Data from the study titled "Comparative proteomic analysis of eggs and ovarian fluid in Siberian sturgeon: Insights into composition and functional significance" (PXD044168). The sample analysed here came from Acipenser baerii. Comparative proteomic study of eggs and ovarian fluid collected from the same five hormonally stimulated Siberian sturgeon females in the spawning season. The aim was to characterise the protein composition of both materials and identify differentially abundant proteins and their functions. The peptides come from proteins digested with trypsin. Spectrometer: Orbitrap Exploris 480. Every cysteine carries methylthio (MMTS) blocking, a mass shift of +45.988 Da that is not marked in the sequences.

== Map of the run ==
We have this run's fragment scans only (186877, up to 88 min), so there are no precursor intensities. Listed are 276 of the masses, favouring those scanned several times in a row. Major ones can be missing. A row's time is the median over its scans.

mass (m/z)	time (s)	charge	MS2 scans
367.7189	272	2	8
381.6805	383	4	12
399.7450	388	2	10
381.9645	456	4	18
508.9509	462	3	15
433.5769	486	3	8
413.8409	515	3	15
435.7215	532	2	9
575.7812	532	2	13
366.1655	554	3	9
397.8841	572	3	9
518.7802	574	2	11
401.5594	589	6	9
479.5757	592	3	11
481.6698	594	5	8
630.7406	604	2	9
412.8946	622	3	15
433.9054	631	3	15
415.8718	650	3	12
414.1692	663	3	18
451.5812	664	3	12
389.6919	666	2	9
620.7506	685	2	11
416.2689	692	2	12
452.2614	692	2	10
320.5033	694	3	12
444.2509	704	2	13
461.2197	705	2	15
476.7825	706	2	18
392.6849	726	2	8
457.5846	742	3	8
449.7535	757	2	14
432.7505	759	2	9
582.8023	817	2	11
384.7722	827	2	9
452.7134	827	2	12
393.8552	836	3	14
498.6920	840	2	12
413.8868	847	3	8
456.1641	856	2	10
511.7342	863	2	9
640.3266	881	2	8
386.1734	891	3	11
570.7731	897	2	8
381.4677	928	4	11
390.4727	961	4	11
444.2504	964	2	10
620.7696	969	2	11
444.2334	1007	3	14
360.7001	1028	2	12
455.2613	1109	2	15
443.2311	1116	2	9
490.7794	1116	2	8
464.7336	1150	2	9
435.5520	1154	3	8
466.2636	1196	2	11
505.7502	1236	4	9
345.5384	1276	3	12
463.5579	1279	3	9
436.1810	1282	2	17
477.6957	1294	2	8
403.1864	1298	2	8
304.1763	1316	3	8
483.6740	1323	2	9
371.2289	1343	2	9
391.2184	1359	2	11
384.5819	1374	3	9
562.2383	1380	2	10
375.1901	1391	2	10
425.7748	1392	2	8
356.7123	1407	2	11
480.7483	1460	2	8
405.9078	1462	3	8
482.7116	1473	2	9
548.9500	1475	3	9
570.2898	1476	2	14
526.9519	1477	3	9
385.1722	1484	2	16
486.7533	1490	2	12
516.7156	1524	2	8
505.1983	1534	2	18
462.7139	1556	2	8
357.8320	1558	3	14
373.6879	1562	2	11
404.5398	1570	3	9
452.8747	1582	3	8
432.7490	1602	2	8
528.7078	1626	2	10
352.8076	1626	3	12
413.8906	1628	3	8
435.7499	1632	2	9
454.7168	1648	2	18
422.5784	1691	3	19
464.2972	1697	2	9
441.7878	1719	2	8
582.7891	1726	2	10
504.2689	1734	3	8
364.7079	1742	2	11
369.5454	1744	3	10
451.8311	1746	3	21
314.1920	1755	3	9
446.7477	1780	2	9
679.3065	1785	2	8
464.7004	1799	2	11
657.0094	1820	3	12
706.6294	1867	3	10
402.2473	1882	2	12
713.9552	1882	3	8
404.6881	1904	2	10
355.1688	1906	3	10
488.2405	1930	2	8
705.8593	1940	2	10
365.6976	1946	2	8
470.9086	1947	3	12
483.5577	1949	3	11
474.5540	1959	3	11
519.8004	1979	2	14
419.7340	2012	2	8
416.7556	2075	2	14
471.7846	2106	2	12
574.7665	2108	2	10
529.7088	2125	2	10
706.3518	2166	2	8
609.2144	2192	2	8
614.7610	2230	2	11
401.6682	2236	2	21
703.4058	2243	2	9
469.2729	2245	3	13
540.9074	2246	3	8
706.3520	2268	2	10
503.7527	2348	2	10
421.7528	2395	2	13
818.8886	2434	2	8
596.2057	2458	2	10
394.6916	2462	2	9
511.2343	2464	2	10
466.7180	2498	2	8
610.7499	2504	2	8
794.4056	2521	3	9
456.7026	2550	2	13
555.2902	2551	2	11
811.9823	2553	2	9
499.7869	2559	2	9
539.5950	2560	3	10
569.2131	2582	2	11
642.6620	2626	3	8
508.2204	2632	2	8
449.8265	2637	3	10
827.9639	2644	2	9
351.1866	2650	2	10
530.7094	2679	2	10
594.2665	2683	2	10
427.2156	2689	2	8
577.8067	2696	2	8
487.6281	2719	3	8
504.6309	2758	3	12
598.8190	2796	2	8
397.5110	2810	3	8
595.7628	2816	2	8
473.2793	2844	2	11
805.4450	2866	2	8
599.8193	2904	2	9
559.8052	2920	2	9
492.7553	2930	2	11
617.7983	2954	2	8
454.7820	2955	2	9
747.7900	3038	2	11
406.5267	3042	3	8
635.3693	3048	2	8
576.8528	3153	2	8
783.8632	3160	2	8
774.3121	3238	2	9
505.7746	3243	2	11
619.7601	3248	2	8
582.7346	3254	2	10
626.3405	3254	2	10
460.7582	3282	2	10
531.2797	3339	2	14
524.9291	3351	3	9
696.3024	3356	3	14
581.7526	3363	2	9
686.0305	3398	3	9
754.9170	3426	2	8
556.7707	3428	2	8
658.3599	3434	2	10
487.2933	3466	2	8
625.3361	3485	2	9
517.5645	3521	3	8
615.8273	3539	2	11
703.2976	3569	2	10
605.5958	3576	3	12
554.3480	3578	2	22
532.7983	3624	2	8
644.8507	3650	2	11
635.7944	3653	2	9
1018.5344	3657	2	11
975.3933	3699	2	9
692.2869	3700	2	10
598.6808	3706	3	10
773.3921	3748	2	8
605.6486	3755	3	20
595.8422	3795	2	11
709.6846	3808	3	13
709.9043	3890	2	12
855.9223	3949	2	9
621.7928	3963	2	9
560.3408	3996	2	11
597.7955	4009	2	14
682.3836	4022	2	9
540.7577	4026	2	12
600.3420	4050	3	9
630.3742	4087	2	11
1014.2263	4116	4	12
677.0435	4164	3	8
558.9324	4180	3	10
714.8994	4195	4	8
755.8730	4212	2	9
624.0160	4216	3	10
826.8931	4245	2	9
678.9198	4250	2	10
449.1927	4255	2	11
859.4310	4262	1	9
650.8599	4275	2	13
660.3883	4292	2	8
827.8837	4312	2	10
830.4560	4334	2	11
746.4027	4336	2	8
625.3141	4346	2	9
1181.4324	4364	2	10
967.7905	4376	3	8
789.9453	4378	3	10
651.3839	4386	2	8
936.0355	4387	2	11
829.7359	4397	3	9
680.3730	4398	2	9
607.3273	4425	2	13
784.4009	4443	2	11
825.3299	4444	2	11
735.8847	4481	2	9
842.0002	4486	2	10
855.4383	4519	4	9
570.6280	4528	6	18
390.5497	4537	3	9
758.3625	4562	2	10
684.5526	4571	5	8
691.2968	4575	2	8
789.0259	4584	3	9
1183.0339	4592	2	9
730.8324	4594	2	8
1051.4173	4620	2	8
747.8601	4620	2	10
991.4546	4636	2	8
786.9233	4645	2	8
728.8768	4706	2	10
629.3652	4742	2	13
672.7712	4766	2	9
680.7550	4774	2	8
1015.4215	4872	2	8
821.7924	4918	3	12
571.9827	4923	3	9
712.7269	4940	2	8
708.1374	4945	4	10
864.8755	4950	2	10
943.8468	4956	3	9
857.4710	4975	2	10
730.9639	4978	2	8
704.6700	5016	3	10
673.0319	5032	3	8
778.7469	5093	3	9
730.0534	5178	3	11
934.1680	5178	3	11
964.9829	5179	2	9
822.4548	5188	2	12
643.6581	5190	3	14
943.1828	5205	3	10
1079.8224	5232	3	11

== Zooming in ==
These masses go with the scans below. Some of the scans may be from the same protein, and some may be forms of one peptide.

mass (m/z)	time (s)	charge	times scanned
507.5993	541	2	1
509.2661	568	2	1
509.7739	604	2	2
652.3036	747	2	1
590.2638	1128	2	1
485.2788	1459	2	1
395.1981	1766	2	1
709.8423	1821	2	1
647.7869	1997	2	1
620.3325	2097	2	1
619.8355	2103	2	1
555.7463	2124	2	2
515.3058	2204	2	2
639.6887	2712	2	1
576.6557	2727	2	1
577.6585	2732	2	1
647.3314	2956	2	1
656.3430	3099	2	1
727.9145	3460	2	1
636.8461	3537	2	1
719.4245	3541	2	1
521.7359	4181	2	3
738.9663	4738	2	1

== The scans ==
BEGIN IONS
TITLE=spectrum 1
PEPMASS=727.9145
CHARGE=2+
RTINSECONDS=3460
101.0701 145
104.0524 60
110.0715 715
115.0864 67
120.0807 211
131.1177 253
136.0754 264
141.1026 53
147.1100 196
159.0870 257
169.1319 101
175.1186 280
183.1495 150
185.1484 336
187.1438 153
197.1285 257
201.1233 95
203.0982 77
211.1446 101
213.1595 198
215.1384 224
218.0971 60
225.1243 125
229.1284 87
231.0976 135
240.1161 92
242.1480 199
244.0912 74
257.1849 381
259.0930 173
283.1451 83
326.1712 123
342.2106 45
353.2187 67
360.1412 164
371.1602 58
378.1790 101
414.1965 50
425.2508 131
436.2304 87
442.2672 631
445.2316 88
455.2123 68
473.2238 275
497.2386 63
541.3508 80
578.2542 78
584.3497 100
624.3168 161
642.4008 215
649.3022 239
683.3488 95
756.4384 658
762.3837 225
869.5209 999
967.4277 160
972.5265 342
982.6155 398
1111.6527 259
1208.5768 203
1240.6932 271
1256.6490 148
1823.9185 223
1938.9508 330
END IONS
Interpretation: LTEEILNTVPGIR
Confidence in the match: 0.99
Close rivals: none in contention
Source protein: alanine transaminase (EOD39_4592, A0A662Z0A1, Acipenser ruthenus)
Peak annotations: 175.1186 y1 | 187.1438 a2 | 197.1285 b2-H2O | 215.1384 b2 | 326.1712 b3-H2O | 360.1412 int. TEE | 425.2508 y4-NH3 | 442.2672 int. ILNT | 445.2316 a4 | 455.2123 b4-H2O | 473.2238 b4 | 541.3508 y5 | 642.4008 y6 | 756.4384 y7 | 869.5209 y8 | 982.6155 y9 | 1111.6527 y10 | 1240.6932 y11

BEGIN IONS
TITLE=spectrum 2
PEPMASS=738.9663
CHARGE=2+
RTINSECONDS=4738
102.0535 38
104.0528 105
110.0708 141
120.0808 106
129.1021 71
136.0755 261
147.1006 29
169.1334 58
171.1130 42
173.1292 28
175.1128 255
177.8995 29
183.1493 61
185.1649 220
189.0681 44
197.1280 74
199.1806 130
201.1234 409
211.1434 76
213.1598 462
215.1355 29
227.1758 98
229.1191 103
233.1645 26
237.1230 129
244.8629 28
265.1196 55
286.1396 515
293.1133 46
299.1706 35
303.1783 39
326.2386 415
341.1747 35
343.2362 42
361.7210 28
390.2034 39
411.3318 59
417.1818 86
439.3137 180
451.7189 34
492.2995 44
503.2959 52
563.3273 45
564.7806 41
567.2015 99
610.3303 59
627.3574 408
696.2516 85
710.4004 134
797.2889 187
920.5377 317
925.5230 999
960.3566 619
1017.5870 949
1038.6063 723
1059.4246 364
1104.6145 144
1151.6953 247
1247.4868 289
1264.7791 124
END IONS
Interpretation: LVLILGQLPNLQR
Confidence in the match: 0.99
Close rivals: none in contention
Source protein: Putative aminopeptidase NPEPL1 (EOD39_20501, A0A444UV87, Acipenser ruthenus)
Peak annotations: 185.1649 a2 | 213.1598 b2 | 299.1706 int. LGQ | 303.1783 y2 | 610.3303 y5-NH3 | 627.3574 y5 | 925.5230 y8 | 1038.6063 y9 | 1151.6953 y10 | 1264.7791 y11
Probable co-eluting peptide: DIGMVYTEQCDR (2+), giving 229.1191 b2 | 286.1396 b3 | 417.1818 b4 | 567.2015 y4 | 797.2889 y6 | 960.3566 y7 | 1059.4246 y8 | 1247.4868 y10

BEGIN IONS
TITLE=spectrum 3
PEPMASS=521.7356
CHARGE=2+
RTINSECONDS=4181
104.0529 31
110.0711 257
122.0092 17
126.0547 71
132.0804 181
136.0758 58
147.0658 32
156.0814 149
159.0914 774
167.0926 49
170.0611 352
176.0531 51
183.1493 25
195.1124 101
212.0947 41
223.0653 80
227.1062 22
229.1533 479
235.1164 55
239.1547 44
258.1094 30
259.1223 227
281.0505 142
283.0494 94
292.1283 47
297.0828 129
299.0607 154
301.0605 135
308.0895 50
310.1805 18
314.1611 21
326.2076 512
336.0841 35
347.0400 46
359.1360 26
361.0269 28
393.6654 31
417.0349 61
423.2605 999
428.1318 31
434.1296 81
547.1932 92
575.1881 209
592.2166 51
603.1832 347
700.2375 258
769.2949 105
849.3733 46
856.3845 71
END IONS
Interpretation: WCFHPPPI
Confidence in the match: 0.95
Close rivals: none in contention
Source protein: Gastrointestinal growth factor xP4 (TFF3, A0AAD8GKZ4, Acipenser oxyrinchus)
Peak annotations: 110.0711 imm(H) | 159.0914 imm(W) | 195.1124 int. PP | 229.1533 y2 | 308.0895 a2 | 326.2076 y3 | 336.0841 b2 | 359.1360 b5(2+) | 423.2605 y4 | 434.1296 int. CFH | 856.3845 y7

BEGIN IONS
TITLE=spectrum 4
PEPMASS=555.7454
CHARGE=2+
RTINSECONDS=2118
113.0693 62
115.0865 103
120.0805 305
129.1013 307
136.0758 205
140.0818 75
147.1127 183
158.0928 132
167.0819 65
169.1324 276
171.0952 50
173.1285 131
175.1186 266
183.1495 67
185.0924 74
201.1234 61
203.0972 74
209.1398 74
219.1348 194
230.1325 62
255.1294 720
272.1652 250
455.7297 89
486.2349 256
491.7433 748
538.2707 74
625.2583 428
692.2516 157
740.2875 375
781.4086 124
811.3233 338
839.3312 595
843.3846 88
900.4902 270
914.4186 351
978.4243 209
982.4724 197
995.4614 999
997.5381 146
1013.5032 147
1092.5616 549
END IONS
Interpretation: DRVDCGFPR
Confidence in the match: 0.98
Close rivals: none in contention
Source protein: Gastrointestinal growth factor xP4 (TFF3, A0AAD8GKZ4, Acipenser oxyrinchus)
Peak annotations: 120.0805 imm(F) | 158.0928 y1-NH3 | 175.1186 y1 | 486.2349 b4 | 625.2583 y5 | 692.2516 b6 | 740.2875 y6 | 811.3233 a7 | 839.3312 b7 | 978.4243 y8-NH3 | 995.4614 y8

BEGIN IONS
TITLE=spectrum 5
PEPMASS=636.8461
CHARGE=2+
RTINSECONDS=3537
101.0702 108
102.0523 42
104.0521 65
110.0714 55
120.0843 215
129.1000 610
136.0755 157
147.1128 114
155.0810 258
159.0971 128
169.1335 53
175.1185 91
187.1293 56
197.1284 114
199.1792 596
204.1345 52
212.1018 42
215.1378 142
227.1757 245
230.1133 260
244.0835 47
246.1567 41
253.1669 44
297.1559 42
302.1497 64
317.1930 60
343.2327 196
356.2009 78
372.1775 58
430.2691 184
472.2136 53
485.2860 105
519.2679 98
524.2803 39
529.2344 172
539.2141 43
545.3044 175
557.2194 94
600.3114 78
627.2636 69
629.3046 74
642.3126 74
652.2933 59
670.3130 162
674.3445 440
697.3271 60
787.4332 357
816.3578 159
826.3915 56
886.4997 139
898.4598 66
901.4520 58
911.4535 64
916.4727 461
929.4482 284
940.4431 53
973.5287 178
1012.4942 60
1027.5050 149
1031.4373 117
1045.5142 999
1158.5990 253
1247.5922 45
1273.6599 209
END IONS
Interpretation: ILEEIEDLAAR picked at isotope +1
Confidence in the match: 0.99
Close rivals: none in contention
Source protein: Dolichyl-diphosphooligosaccharide--protein glycosyltransferase subunit 2 (RPN2, A0AAD8CS67, Acipenser oxyrinchus)
Peak annotations: 175.1185 y1 | 199.1792 a2 | 227.1757 b2 | 246.1567 y2 | 317.1930 y3 | 372.1775 int. LEE | 545.3044 y5 | 674.3445 y6 | 787.4332 y7 | 898.4598 y8-H2O | 916.4727 y8 | 1027.5050 y9-H2O | 1045.5142 y9 | 1158.5990 y10

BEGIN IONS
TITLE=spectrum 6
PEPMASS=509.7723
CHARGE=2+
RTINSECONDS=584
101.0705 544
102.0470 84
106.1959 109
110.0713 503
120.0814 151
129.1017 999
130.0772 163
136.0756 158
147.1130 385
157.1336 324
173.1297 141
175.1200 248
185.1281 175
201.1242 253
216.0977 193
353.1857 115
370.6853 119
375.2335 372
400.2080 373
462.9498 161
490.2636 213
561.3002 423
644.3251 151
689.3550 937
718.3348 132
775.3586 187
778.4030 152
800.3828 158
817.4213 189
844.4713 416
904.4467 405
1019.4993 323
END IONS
Interpretation: LSQQADLSR picked at isotope +1
Confidence in the match: 0.99
Close rivals: none in contention
Source protein: Dolichyl-diphosphooligosaccharide--protein glycosyltransferase subunit 2 (RPN2, A0AAD8CS67, Acipenser oxyrinchus)
Peak annotations: 101.0705 imm(Q) | 173.1297 a2 | 175.1200 y1 | 201.1242 b2 | 216.0977 int. SQ | 375.2335 y3 | 400.2080 y7-H2O(2+) | 490.2636 y4 | 561.3002 y5 | 689.3550 y6 | 800.3828 y7-NH3 | 817.4213 y7 | 904.4467 y8

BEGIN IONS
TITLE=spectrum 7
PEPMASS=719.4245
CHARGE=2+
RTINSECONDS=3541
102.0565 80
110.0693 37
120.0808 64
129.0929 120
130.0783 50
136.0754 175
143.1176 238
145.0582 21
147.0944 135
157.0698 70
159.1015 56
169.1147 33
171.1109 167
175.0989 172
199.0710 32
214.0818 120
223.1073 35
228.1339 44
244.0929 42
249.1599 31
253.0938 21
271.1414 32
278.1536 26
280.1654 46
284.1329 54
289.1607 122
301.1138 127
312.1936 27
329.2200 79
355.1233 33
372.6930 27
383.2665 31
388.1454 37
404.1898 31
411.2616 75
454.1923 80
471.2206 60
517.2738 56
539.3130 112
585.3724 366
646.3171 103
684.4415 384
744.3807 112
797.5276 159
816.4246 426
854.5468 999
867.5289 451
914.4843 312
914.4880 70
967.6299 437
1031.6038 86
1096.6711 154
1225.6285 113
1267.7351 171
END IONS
Interpretation: AVGNELGIVPTVIR
Confidence in the match: 0.99
Close rivals: none in contention
Source protein: Putative aminopeptidase NPEPL1 (EOD39_20501, A0A444UV87, Acipenser ruthenus)
Peak annotations: 102.0565 imm(E) | 143.1176 a2 | 171.1109 b2 | 228.1339 b3 | 244.0929 int. NE | 271.1414 int. VGN | 301.1138 int. GNE | 383.2665 int. LGIV | 411.2616 int. IVPT | 454.1923 b5-NH3 | 471.2206 b5 | 585.3724 y5 | 684.4415 y6 | 797.5276 y7 | 854.5468 y8 | 967.6299 y9 | 1096.6711 y10 | 1267.7351 y12

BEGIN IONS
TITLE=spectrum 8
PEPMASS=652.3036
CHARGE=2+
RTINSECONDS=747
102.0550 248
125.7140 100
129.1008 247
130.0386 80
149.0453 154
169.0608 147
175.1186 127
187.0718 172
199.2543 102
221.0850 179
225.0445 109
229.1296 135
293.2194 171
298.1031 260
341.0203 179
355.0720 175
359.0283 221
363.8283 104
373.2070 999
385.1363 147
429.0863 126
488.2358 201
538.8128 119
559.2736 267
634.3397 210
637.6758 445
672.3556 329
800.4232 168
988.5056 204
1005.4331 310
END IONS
Interpretation: EGESTQIADPEK
Confidence in the match: 0.99
Close rivals: none in contention
Source protein: Mitochondrial nucleoid factor 1 (EOD39_17930, A0A444V207, Acipenser ruthenus)
Peak annotations: 102.0550 a1 | 129.1008 y1-H2O | 169.0608 b2-H2O | 187.0718 b2 | 298.1031 b3-H2O | 373.2070 y3 | 385.1363 b4-H2O | 488.2358 y4 | 559.2736 y5 | 672.3556 y6 | 800.4232 y7 | 988.5056 y9

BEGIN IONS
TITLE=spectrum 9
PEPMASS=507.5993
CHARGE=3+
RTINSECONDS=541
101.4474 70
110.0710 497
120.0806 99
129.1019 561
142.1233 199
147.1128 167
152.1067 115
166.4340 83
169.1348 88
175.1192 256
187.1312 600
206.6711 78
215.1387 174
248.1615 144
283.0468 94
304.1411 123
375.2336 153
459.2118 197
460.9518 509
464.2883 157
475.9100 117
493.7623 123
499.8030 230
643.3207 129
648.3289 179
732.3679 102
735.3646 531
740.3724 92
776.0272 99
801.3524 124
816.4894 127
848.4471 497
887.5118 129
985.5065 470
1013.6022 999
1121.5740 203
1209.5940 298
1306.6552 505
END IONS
Interpretation: LTPSHHLSSADVTR
Confidence in the match: 0.99
Close rivals: none in contention
Source protein: Dolichyl-diphosphooligosaccharide--protein glycosyltransferase subunit 2 (RPN2, A0AAD8CS67, Acipenser oxyrinchus)
Peak annotations: 110.0710 imm(H) | 175.1192 y1 | 215.1387 b2 | 375.2336 y3 | 459.2118 int. PSHH | 648.3289 y6 | 735.3646 y7 | 848.4471 y8 | 985.5065 y9 | 1209.5940 y11 | 1306.6552 y12

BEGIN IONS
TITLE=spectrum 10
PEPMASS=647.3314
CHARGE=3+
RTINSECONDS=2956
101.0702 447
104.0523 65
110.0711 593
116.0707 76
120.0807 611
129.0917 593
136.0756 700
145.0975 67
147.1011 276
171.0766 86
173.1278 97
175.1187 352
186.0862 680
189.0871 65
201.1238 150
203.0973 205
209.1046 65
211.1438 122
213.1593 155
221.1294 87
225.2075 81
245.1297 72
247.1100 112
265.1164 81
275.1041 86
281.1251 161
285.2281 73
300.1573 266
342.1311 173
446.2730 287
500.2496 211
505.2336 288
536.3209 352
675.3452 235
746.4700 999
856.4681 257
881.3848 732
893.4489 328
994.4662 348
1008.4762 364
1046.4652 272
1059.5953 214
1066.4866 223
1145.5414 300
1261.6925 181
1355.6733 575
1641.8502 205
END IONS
Interpretation: ANIGDAHAMGQQPITFLR
Confidence in the match: 0.90
Close rivals: none in contention
Source protein: alanine transaminase (EOD39_4592, A0A662Z0A1, Acipenser ruthenus)
Peak annotations: 101.0702 imm(Q) | 104.0523 imm(M) | 110.0711 imm(H) | 120.0807 imm(F) | 175.1187 y1 | 186.0862 b2 | 536.3209 y4 | 746.4700 y6 | 881.3848 b9 | 1059.5953 y9 | 1066.4866 b11 | 1261.6925 y11

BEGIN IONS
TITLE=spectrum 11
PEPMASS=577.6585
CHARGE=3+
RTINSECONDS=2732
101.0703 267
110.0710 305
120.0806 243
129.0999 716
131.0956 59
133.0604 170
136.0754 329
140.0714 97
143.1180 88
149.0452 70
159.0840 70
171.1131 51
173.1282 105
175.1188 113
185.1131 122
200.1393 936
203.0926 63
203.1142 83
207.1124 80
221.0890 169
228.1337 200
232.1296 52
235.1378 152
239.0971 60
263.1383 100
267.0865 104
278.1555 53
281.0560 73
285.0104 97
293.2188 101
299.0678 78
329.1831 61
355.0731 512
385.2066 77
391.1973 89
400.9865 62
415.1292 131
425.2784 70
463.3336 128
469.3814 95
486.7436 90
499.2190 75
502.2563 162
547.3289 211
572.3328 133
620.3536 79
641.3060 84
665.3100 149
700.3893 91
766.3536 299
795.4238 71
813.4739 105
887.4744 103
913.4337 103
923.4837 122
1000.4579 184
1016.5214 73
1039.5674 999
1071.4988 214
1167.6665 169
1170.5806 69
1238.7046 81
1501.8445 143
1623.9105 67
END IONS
Interpretation: NLYVAKPEIQHLFR picked at isotope +3
Confidence in the match: 0.99
Close rivals: none in contention
Source protein: Dolichyl-diphosphooligosaccharide--protein glycosyltransferase subunit 2 (RPN2, A0AAD8CS67, Acipenser oxyrinchus)
Peak annotations: 101.0703 imm(Q) | 110.0710 imm(H) | 120.0806 imm(F) | 136.0754 imm(Y) | 175.1188 y1 | 200.1393 a2 | 228.1337 b2 | 278.1555 y4-NH3(2+) | 391.1973 b3 | 572.3328 y4 | 700.3893 y5 | 813.4739 y6 | 1039.5674 y8 | 1167.6665 y9 | 1238.7046 y10

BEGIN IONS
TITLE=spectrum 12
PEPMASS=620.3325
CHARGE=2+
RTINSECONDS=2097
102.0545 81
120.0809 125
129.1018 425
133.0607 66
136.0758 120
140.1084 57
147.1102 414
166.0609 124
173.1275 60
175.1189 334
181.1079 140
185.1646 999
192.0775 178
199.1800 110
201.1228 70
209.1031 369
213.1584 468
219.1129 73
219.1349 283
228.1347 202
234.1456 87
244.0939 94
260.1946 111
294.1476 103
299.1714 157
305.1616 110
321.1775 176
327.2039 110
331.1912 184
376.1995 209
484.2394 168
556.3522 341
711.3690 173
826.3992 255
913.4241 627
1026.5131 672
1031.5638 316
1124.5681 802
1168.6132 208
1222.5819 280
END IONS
Interpretation: LVLSDGVAYSSK picked at isotope +1
Confidence in the match: 0.90
Close rivals: none in contention
Source protein: Putative aminopeptidase NPEPL1 (EOD39_20501, A0A444UV87, Acipenser ruthenus)
Peak annotations: 129.1018 y1-H2O | 136.0758 imm(Y) | 147.1102 y1 | 173.1275 int. LS-CO | 185.1646 a2 | 201.1228 int. LS | 213.1584 b2 | 228.1347 int. GVA | 234.1456 y2 | 321.1775 y3 | 484.2394 y4 | 711.3690 y7 | 826.3992 y8 | 913.4241 y9 | 1026.5131 y10

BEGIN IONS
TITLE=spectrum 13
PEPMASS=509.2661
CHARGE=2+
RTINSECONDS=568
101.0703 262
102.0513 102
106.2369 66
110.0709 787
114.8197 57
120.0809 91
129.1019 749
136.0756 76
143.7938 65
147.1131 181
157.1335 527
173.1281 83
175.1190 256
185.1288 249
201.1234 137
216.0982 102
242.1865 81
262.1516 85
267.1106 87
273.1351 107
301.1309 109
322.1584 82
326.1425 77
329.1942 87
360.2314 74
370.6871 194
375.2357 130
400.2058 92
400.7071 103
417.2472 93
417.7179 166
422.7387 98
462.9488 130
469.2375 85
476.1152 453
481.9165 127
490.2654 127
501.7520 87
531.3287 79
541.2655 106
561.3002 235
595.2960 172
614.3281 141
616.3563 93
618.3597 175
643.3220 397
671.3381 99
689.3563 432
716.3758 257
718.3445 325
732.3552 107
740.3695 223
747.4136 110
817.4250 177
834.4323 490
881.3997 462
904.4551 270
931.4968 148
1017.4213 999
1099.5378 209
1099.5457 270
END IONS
Interpretation: LSQQADLSR
Confidence in the match: 0.90
Close rivals: none in contention
Source protein: Dolichyl-diphosphooligosaccharide--protein glycosyltransferase subunit 2 (RPN2, A0AAD8CS67, Acipenser oxyrinchus)
Peak annotations: 101.0703 imm(Q) | 173.1281 a2 | 175.1190 y1 | 201.1234 b2 | 262.1516 y2 | 375.2357 y3 | 400.2058 y7-H2O(2+) | 490.2654 y4 | 561.3002 y5 | 689.3563 y6 | 817.4250 y7 | 904.4551 y8

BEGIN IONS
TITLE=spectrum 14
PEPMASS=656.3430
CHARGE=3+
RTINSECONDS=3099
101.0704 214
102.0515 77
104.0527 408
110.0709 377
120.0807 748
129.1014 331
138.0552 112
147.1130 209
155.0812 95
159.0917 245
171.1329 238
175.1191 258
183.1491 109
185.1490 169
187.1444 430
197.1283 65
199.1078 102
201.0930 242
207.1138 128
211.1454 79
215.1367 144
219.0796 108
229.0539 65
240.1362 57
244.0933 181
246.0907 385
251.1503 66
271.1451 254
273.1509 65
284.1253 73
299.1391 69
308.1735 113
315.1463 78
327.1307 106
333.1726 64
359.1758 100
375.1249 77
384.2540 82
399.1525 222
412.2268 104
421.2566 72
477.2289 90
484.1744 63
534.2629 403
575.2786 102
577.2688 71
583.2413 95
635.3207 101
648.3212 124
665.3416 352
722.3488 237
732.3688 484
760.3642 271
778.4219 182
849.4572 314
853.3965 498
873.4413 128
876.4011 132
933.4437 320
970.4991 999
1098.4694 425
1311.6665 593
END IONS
Interpretation: HQTLQGLAFPLQEEAQR picked at isotope +1
Confidence in the match: 0.90
Close rivals: none in contention
Source protein: Twinfilin-2-like (TWF2, A0AAD8D197, Acipenser oxyrinchus)
Peak annotations: 101.0704 imm(Q) | 110.0709 imm(H) | 120.0807 imm(F) | 175.1191 y1 | 333.1726 b6(2+) | 648.3212 b6-NH3 | 665.3416 b6 | 760.3642 y6 | 778.4219 b7 | 849.4572 b8 | 873.4413 y7 | 970.4991 y8

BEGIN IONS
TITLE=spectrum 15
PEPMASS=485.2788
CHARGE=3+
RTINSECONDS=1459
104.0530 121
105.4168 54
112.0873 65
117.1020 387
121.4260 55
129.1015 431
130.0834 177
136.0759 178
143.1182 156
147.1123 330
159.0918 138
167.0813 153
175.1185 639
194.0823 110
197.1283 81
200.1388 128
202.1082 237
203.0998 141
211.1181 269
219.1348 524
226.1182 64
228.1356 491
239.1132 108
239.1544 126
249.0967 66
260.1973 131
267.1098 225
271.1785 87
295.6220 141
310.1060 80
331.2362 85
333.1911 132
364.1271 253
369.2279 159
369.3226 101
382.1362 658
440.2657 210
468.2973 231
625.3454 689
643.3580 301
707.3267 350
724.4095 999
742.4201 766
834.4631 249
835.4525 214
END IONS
Interpretation: no confident match

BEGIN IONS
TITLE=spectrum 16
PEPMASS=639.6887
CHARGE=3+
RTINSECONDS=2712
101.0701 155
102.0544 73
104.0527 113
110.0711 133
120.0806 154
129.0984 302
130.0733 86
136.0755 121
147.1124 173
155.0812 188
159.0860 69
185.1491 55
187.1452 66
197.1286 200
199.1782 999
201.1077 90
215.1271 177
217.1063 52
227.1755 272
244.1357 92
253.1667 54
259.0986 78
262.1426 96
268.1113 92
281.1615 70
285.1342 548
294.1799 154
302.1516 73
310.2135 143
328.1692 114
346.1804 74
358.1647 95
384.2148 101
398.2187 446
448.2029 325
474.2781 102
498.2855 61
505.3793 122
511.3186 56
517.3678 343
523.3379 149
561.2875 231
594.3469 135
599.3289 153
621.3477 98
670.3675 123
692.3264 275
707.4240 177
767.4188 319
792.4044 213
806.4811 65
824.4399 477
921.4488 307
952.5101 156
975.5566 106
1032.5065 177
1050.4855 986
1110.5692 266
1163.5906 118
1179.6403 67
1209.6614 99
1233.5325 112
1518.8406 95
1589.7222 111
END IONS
Interpretation: FHIPVIVGTQGPATVSHR picked at isotope +1
Confidence in the match: 0.99
Close rivals: none in contention
Source protein: Dolichyl-diphosphooligosaccharide--protein glycosyltransferase subunit 2 (RPN2, A0AAD8CS67, Acipenser oxyrinchus)
Peak annotations: 101.0701 imm(Q) | 110.0711 imm(H) | 120.0806 imm(F) | 285.1342 b2 | 310.2135 int. IPV | 384.2148 y7(2+) | 398.2187 b3 | 498.2855 y4 | 594.3469 b5 | 599.3289 y5 | 670.3675 y6 | 707.4240 b6 | 767.4188 y7 | 806.4811 b7 | 824.4399 y8 | 952.5101 y9 | 1110.5692 y11 | 1518.8406 y15

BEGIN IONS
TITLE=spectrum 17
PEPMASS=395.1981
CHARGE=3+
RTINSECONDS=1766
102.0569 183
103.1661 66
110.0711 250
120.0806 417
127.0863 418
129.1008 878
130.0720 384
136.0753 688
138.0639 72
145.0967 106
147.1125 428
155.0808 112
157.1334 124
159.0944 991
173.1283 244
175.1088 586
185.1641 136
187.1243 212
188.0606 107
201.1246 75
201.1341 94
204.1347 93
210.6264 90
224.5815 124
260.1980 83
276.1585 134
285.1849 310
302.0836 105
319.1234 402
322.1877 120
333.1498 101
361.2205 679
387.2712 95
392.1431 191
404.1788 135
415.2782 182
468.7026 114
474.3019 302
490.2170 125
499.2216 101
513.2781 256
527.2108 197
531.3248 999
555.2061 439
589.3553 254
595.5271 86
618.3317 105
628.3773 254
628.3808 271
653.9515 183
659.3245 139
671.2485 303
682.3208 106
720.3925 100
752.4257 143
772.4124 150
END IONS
Interpretation: KGCGYPGISVR picked at isotope +1
Confidence in the match: 0.99
Close rivals: none in contention
Source protein: Gastrointestinal growth factor xP4 (TFF3, A0AAD8GKZ4, Acipenser oxyrinchus)
Peak annotations: 136.0753 imm(Y) | 188.0606 b4-NH3(2+) | 361.2205 y3 | 392.1431 b4 | 474.3019 y4 | 527.2108 a5 | 531.3248 y5 | 555.2061 b5 | 628.3773 y6

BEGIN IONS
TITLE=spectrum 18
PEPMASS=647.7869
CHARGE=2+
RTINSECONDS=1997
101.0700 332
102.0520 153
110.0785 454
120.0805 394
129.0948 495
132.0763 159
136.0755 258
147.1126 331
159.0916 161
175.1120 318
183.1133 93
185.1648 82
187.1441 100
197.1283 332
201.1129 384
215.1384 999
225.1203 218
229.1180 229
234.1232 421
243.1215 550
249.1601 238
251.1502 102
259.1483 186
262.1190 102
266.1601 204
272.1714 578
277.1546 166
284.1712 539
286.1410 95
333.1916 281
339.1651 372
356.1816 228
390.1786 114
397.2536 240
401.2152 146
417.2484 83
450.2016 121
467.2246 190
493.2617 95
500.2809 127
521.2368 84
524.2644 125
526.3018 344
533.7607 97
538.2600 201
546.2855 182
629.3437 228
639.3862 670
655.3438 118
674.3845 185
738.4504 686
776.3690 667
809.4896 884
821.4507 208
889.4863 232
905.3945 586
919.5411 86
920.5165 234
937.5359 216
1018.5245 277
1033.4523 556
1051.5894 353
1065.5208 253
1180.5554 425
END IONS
Interpretation: NFQQCQVEPR
Confidence in the match: 0.75
Close rivals: another sequence or form [0.25]
Source protein: Gastrointestinal growth factor xP4 (TFF3, A0AAD8GKZ4, Acipenser oxyrinchus), if the peptide is right
Peak annotations: 101.0700 imm(Q) | 120.0805 imm(F) | 234.1232 a2 | 262.1190 b2 | 272.1714 y2 | 390.1786 b3 | 401.2152 y3 | 500.2809 y4 | 905.3945 y7 | 1033.4523 y8

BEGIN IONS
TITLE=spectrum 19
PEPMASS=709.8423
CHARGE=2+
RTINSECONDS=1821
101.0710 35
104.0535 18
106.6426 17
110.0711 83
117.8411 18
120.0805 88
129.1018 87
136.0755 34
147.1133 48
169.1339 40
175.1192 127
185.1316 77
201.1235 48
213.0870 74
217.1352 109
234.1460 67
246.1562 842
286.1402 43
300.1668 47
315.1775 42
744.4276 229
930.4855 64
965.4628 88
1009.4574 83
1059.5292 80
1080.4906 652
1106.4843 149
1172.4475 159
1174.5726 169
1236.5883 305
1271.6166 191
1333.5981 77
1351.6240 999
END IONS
Interpretation: FPDEDAPSVVQSK
Confidence in the match: 0.95
Close rivals: none in contention
Source protein: Dolichyl-diphosphooligosaccharide--protein glycosyltransferase subunit 2 (RPN2, A0AAD8CS67, Acipenser oxyrinchus)
Peak annotations: 101.0710 imm(Q) | 120.0805 imm(F) | 129.1018 y1-H2O | 147.1133 y1 | 217.1352 a2 | 234.1460 y2 | 744.4276 y7 | 930.4855 y9 | 1059.5292 y10 | 1174.5726 y11 | 1271.6166 y12

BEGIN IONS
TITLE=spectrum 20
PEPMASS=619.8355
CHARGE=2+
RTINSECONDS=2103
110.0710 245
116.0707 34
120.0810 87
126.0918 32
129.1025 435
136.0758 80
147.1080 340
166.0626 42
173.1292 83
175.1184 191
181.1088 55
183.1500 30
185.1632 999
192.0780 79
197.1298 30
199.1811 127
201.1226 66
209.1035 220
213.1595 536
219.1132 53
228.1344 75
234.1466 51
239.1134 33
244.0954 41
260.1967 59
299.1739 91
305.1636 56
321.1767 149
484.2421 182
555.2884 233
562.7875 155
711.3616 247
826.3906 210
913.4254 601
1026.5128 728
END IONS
Interpretation: LVLSDGVAYSSK
Confidence in the match: 0.99
Close rivals: none in contention
Source protein: Putative aminopeptidase NPEPL1 (EOD39_20501, A0A444UV87, Acipenser ruthenus)
Peak annotations: 129.1025 y1-H2O | 136.0758 imm(Y) | 173.1292 int. LS-CO | 185.1632 a2 | 201.1226 int. LS | 213.1595 b2 | 228.1344 int. GVA | 234.1466 y2 | 321.1767 y3 | 484.2421 y4 | 555.2884 y5 | 711.3616 y7 | 826.3906 y8 | 913.4254 y9 | 1026.5128 y10

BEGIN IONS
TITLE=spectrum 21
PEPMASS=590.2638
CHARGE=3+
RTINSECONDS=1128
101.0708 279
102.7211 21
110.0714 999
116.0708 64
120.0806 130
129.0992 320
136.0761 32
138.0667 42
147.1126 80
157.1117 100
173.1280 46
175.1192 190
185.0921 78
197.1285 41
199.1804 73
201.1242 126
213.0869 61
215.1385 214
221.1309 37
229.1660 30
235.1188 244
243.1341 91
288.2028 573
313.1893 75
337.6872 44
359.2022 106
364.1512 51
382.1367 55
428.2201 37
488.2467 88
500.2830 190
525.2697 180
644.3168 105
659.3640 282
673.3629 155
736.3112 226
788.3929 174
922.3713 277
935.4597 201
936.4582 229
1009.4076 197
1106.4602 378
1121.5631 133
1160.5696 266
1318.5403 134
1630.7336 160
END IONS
Interpretation: HPSKPDPSGECSPDLR picked at isotope +1
Confidence in the match: 0.99
Close rivals: none in contention
Source protein: Histone-binding protein RBBP7 (EOD39_11267, A0A662YUL3, Acipenser ruthenus)
Peak annotations: 110.0714 imm(H) | 175.1192 y1 | 185.0921 int. PS | 213.0869 int. PD | 235.1188 b2 | 288.2028 y2 | 313.1893 int. PSK | 500.2830 y4 | 525.2697 int. PSKPD | 644.3168 b6-H2O | 736.3112 y6 | 922.3713 y8 | 1009.4076 y9 | 1106.4602 y10 | 1318.5403 y12 | 1630.7336 y15

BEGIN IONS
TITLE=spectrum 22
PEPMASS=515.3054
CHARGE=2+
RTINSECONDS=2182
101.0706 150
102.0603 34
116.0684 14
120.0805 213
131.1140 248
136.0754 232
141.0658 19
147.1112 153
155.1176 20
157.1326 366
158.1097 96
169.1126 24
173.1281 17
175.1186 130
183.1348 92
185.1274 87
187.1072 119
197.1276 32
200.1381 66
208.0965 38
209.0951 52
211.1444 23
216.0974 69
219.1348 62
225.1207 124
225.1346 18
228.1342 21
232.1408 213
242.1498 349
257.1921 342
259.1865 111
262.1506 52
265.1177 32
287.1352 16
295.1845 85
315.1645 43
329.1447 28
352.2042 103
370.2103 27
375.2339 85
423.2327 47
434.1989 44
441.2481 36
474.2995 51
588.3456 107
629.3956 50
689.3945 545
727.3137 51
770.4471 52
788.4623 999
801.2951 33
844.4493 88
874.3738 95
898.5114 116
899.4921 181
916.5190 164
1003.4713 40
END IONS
Interpretation: IQVTNVLSR
Confidence in the match: 0.99
Close rivals: none in contention
Source protein: Dolichyl-diphosphooligosaccharide--protein glycosyltransferase subunit 2 (RPN2, A0AAD8CS67, Acipenser oxyrinchus)
Peak annotations: 101.0706 imm(Q) | 175.1186 y1 | 200.1381 int. QV-CO | 216.0974 int. TN | 225.1207 b2-NH3 | 228.1342 int. QV | 242.1498 b2 | 262.1506 y2 | 315.1645 int. VTN | 375.2339 y3 | 474.2995 y4 | 588.3456 y5 | 689.3945 y6 | 770.4471 y7-H2O | 788.4623 y7 | 898.5114 y8-H2O | 899.4921 y8-NH3 | 916.5190 y8

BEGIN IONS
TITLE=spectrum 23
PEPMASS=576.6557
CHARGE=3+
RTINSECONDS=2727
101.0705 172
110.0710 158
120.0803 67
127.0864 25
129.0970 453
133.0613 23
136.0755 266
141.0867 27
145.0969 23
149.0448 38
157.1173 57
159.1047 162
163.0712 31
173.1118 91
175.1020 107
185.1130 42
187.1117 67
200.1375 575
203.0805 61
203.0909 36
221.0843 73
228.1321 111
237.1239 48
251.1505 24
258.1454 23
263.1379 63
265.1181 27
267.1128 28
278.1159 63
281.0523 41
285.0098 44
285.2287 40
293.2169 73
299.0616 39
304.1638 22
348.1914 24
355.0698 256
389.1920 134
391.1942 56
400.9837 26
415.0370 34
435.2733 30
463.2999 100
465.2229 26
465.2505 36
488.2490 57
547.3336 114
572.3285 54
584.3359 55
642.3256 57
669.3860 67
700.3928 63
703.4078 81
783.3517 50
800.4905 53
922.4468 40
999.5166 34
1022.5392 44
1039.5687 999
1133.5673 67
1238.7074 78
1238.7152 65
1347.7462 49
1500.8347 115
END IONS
Interpretation: NLYVAKPEIQHLFR
Confidence in the match: 0.99
Close rivals: none in contention
Source protein: Dolichyl-diphosphooligosaccharide--protein glycosyltransferase subunit 2 (RPN2, A0AAD8CS67, Acipenser oxyrinchus)
Peak annotations: 101.0705 imm(Q) | 110.0710 imm(H) | 120.0803 imm(F) | 136.0755 imm(Y) | 200.1375 a2 | 228.1321 b2 | 251.1505 int. HL | 263.1379 int. YV | 391.1942 b3 | 435.2733 y3 | 572.3285 y4 | 584.3359 y9(2+) | 669.3860 y11(2+) | 700.3928 y5 | 1022.5392 y8-NH3 | 1039.5687 y8 | 1238.7074 y10 | 1500.8347 y12

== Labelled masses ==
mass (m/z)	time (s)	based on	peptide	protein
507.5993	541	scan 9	LTPSHHLSSADVTR	RPN2
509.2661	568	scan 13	LSQQADLSR	RPN2
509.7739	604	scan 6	LSQQADLSR picked at isotope +1	RPN2
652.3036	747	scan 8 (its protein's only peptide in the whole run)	EGESTQIADPEK	Mitochondrial nucleoid factor 1 (A0A444V207) (rests on one peptide)
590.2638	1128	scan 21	HPSKPDPSGECSPDLR picked at isotope +1	Histone-binding protein RBBP7 (A0A662YUL3)
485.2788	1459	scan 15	no label	-
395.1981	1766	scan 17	KGCGYPGISVR picked at isotope +1	TFF3
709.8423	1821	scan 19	FPDEDAPSVVQSK	RPN2
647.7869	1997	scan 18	NFQQCQVEPR (uncertain)	TFF3, if the peptide is right
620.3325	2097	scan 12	LVLSDGVAYSSK picked at isotope +1	Putative aminopeptidase NPEPL1 (A0A444UV87)
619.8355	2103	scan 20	LVLSDGVAYSSK	Putative aminopeptidase NPEPL1 (A0A444UV87)
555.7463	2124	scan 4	DRVDCGFPR	TFF3
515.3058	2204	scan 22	IQVTNVLSR	RPN2
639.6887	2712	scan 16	FHIPVIVGTQGPATVSHR picked at isotope +1	RPN2
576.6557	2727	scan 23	NLYVAKPEIQHLFR	RPN2
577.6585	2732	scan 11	NLYVAKPEIQHLFR picked at isotope +3	RPN2
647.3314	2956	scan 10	ANIGDAHAMGQQPITFLR	alanine transaminase (A0A662Z0A1)
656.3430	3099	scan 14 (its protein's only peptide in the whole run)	HQTLQGLAFPLQEEAQR picked at isotope +1	TWF2 (rests on one peptide)
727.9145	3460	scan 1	LTEEILNTVPGIR	alanine transaminase (A0A662Z0A1)
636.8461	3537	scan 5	ILEEIEDLAAR picked at isotope +1	RPN2
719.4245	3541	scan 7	AVGNELGIVPTVIR	Putative aminopeptidase NPEPL1 (A0A444UV87)
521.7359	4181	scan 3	WCFHPPPI	TFF3
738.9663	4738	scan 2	LVLILGQLPNLQR	Putative aminopeptidase NPEPL1 (A0A444UV87)

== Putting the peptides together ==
- Scans 1 and 10: 2 peptides of alanine transaminase (EOD39_4592, A0A662Z0A1, Acipenser ruthenus). These scans cover residues 120-137 and 446-458 of its 557 residues.
- Scans 2, 7, 12 and 20: 3 peptides of Putative aminopeptidase NPEPL1 (EOD39_20501, A0A444UV87, Acipenser ruthenus). These scans cover residues 21-33, 173-186 and 317-328 of its 493 residues.
- Scans 3, 4 and 17: 3 peptides of Gastrointestinal growth factor xP4 (TFF3, A0AAD8GKZ4, Acipenser oxyrinchus). These scans cover residues 30-38, 78-88 and 106-113 of its 113 residues. Scan 18 may belong here too.
- Scans 5, 6, 9, 11, 13, 16, 19, 22 and 23: 7 peptides of Dolichyl-diphosphooligosaccharide--protein glycosyltransferase subunit 2 (RPN2, A0AAD8CS67, Acipenser oxyrinchus). These scans cover residues 22-35, 170-189, 266-283, 289-297 and 504-530 of its 631 residues.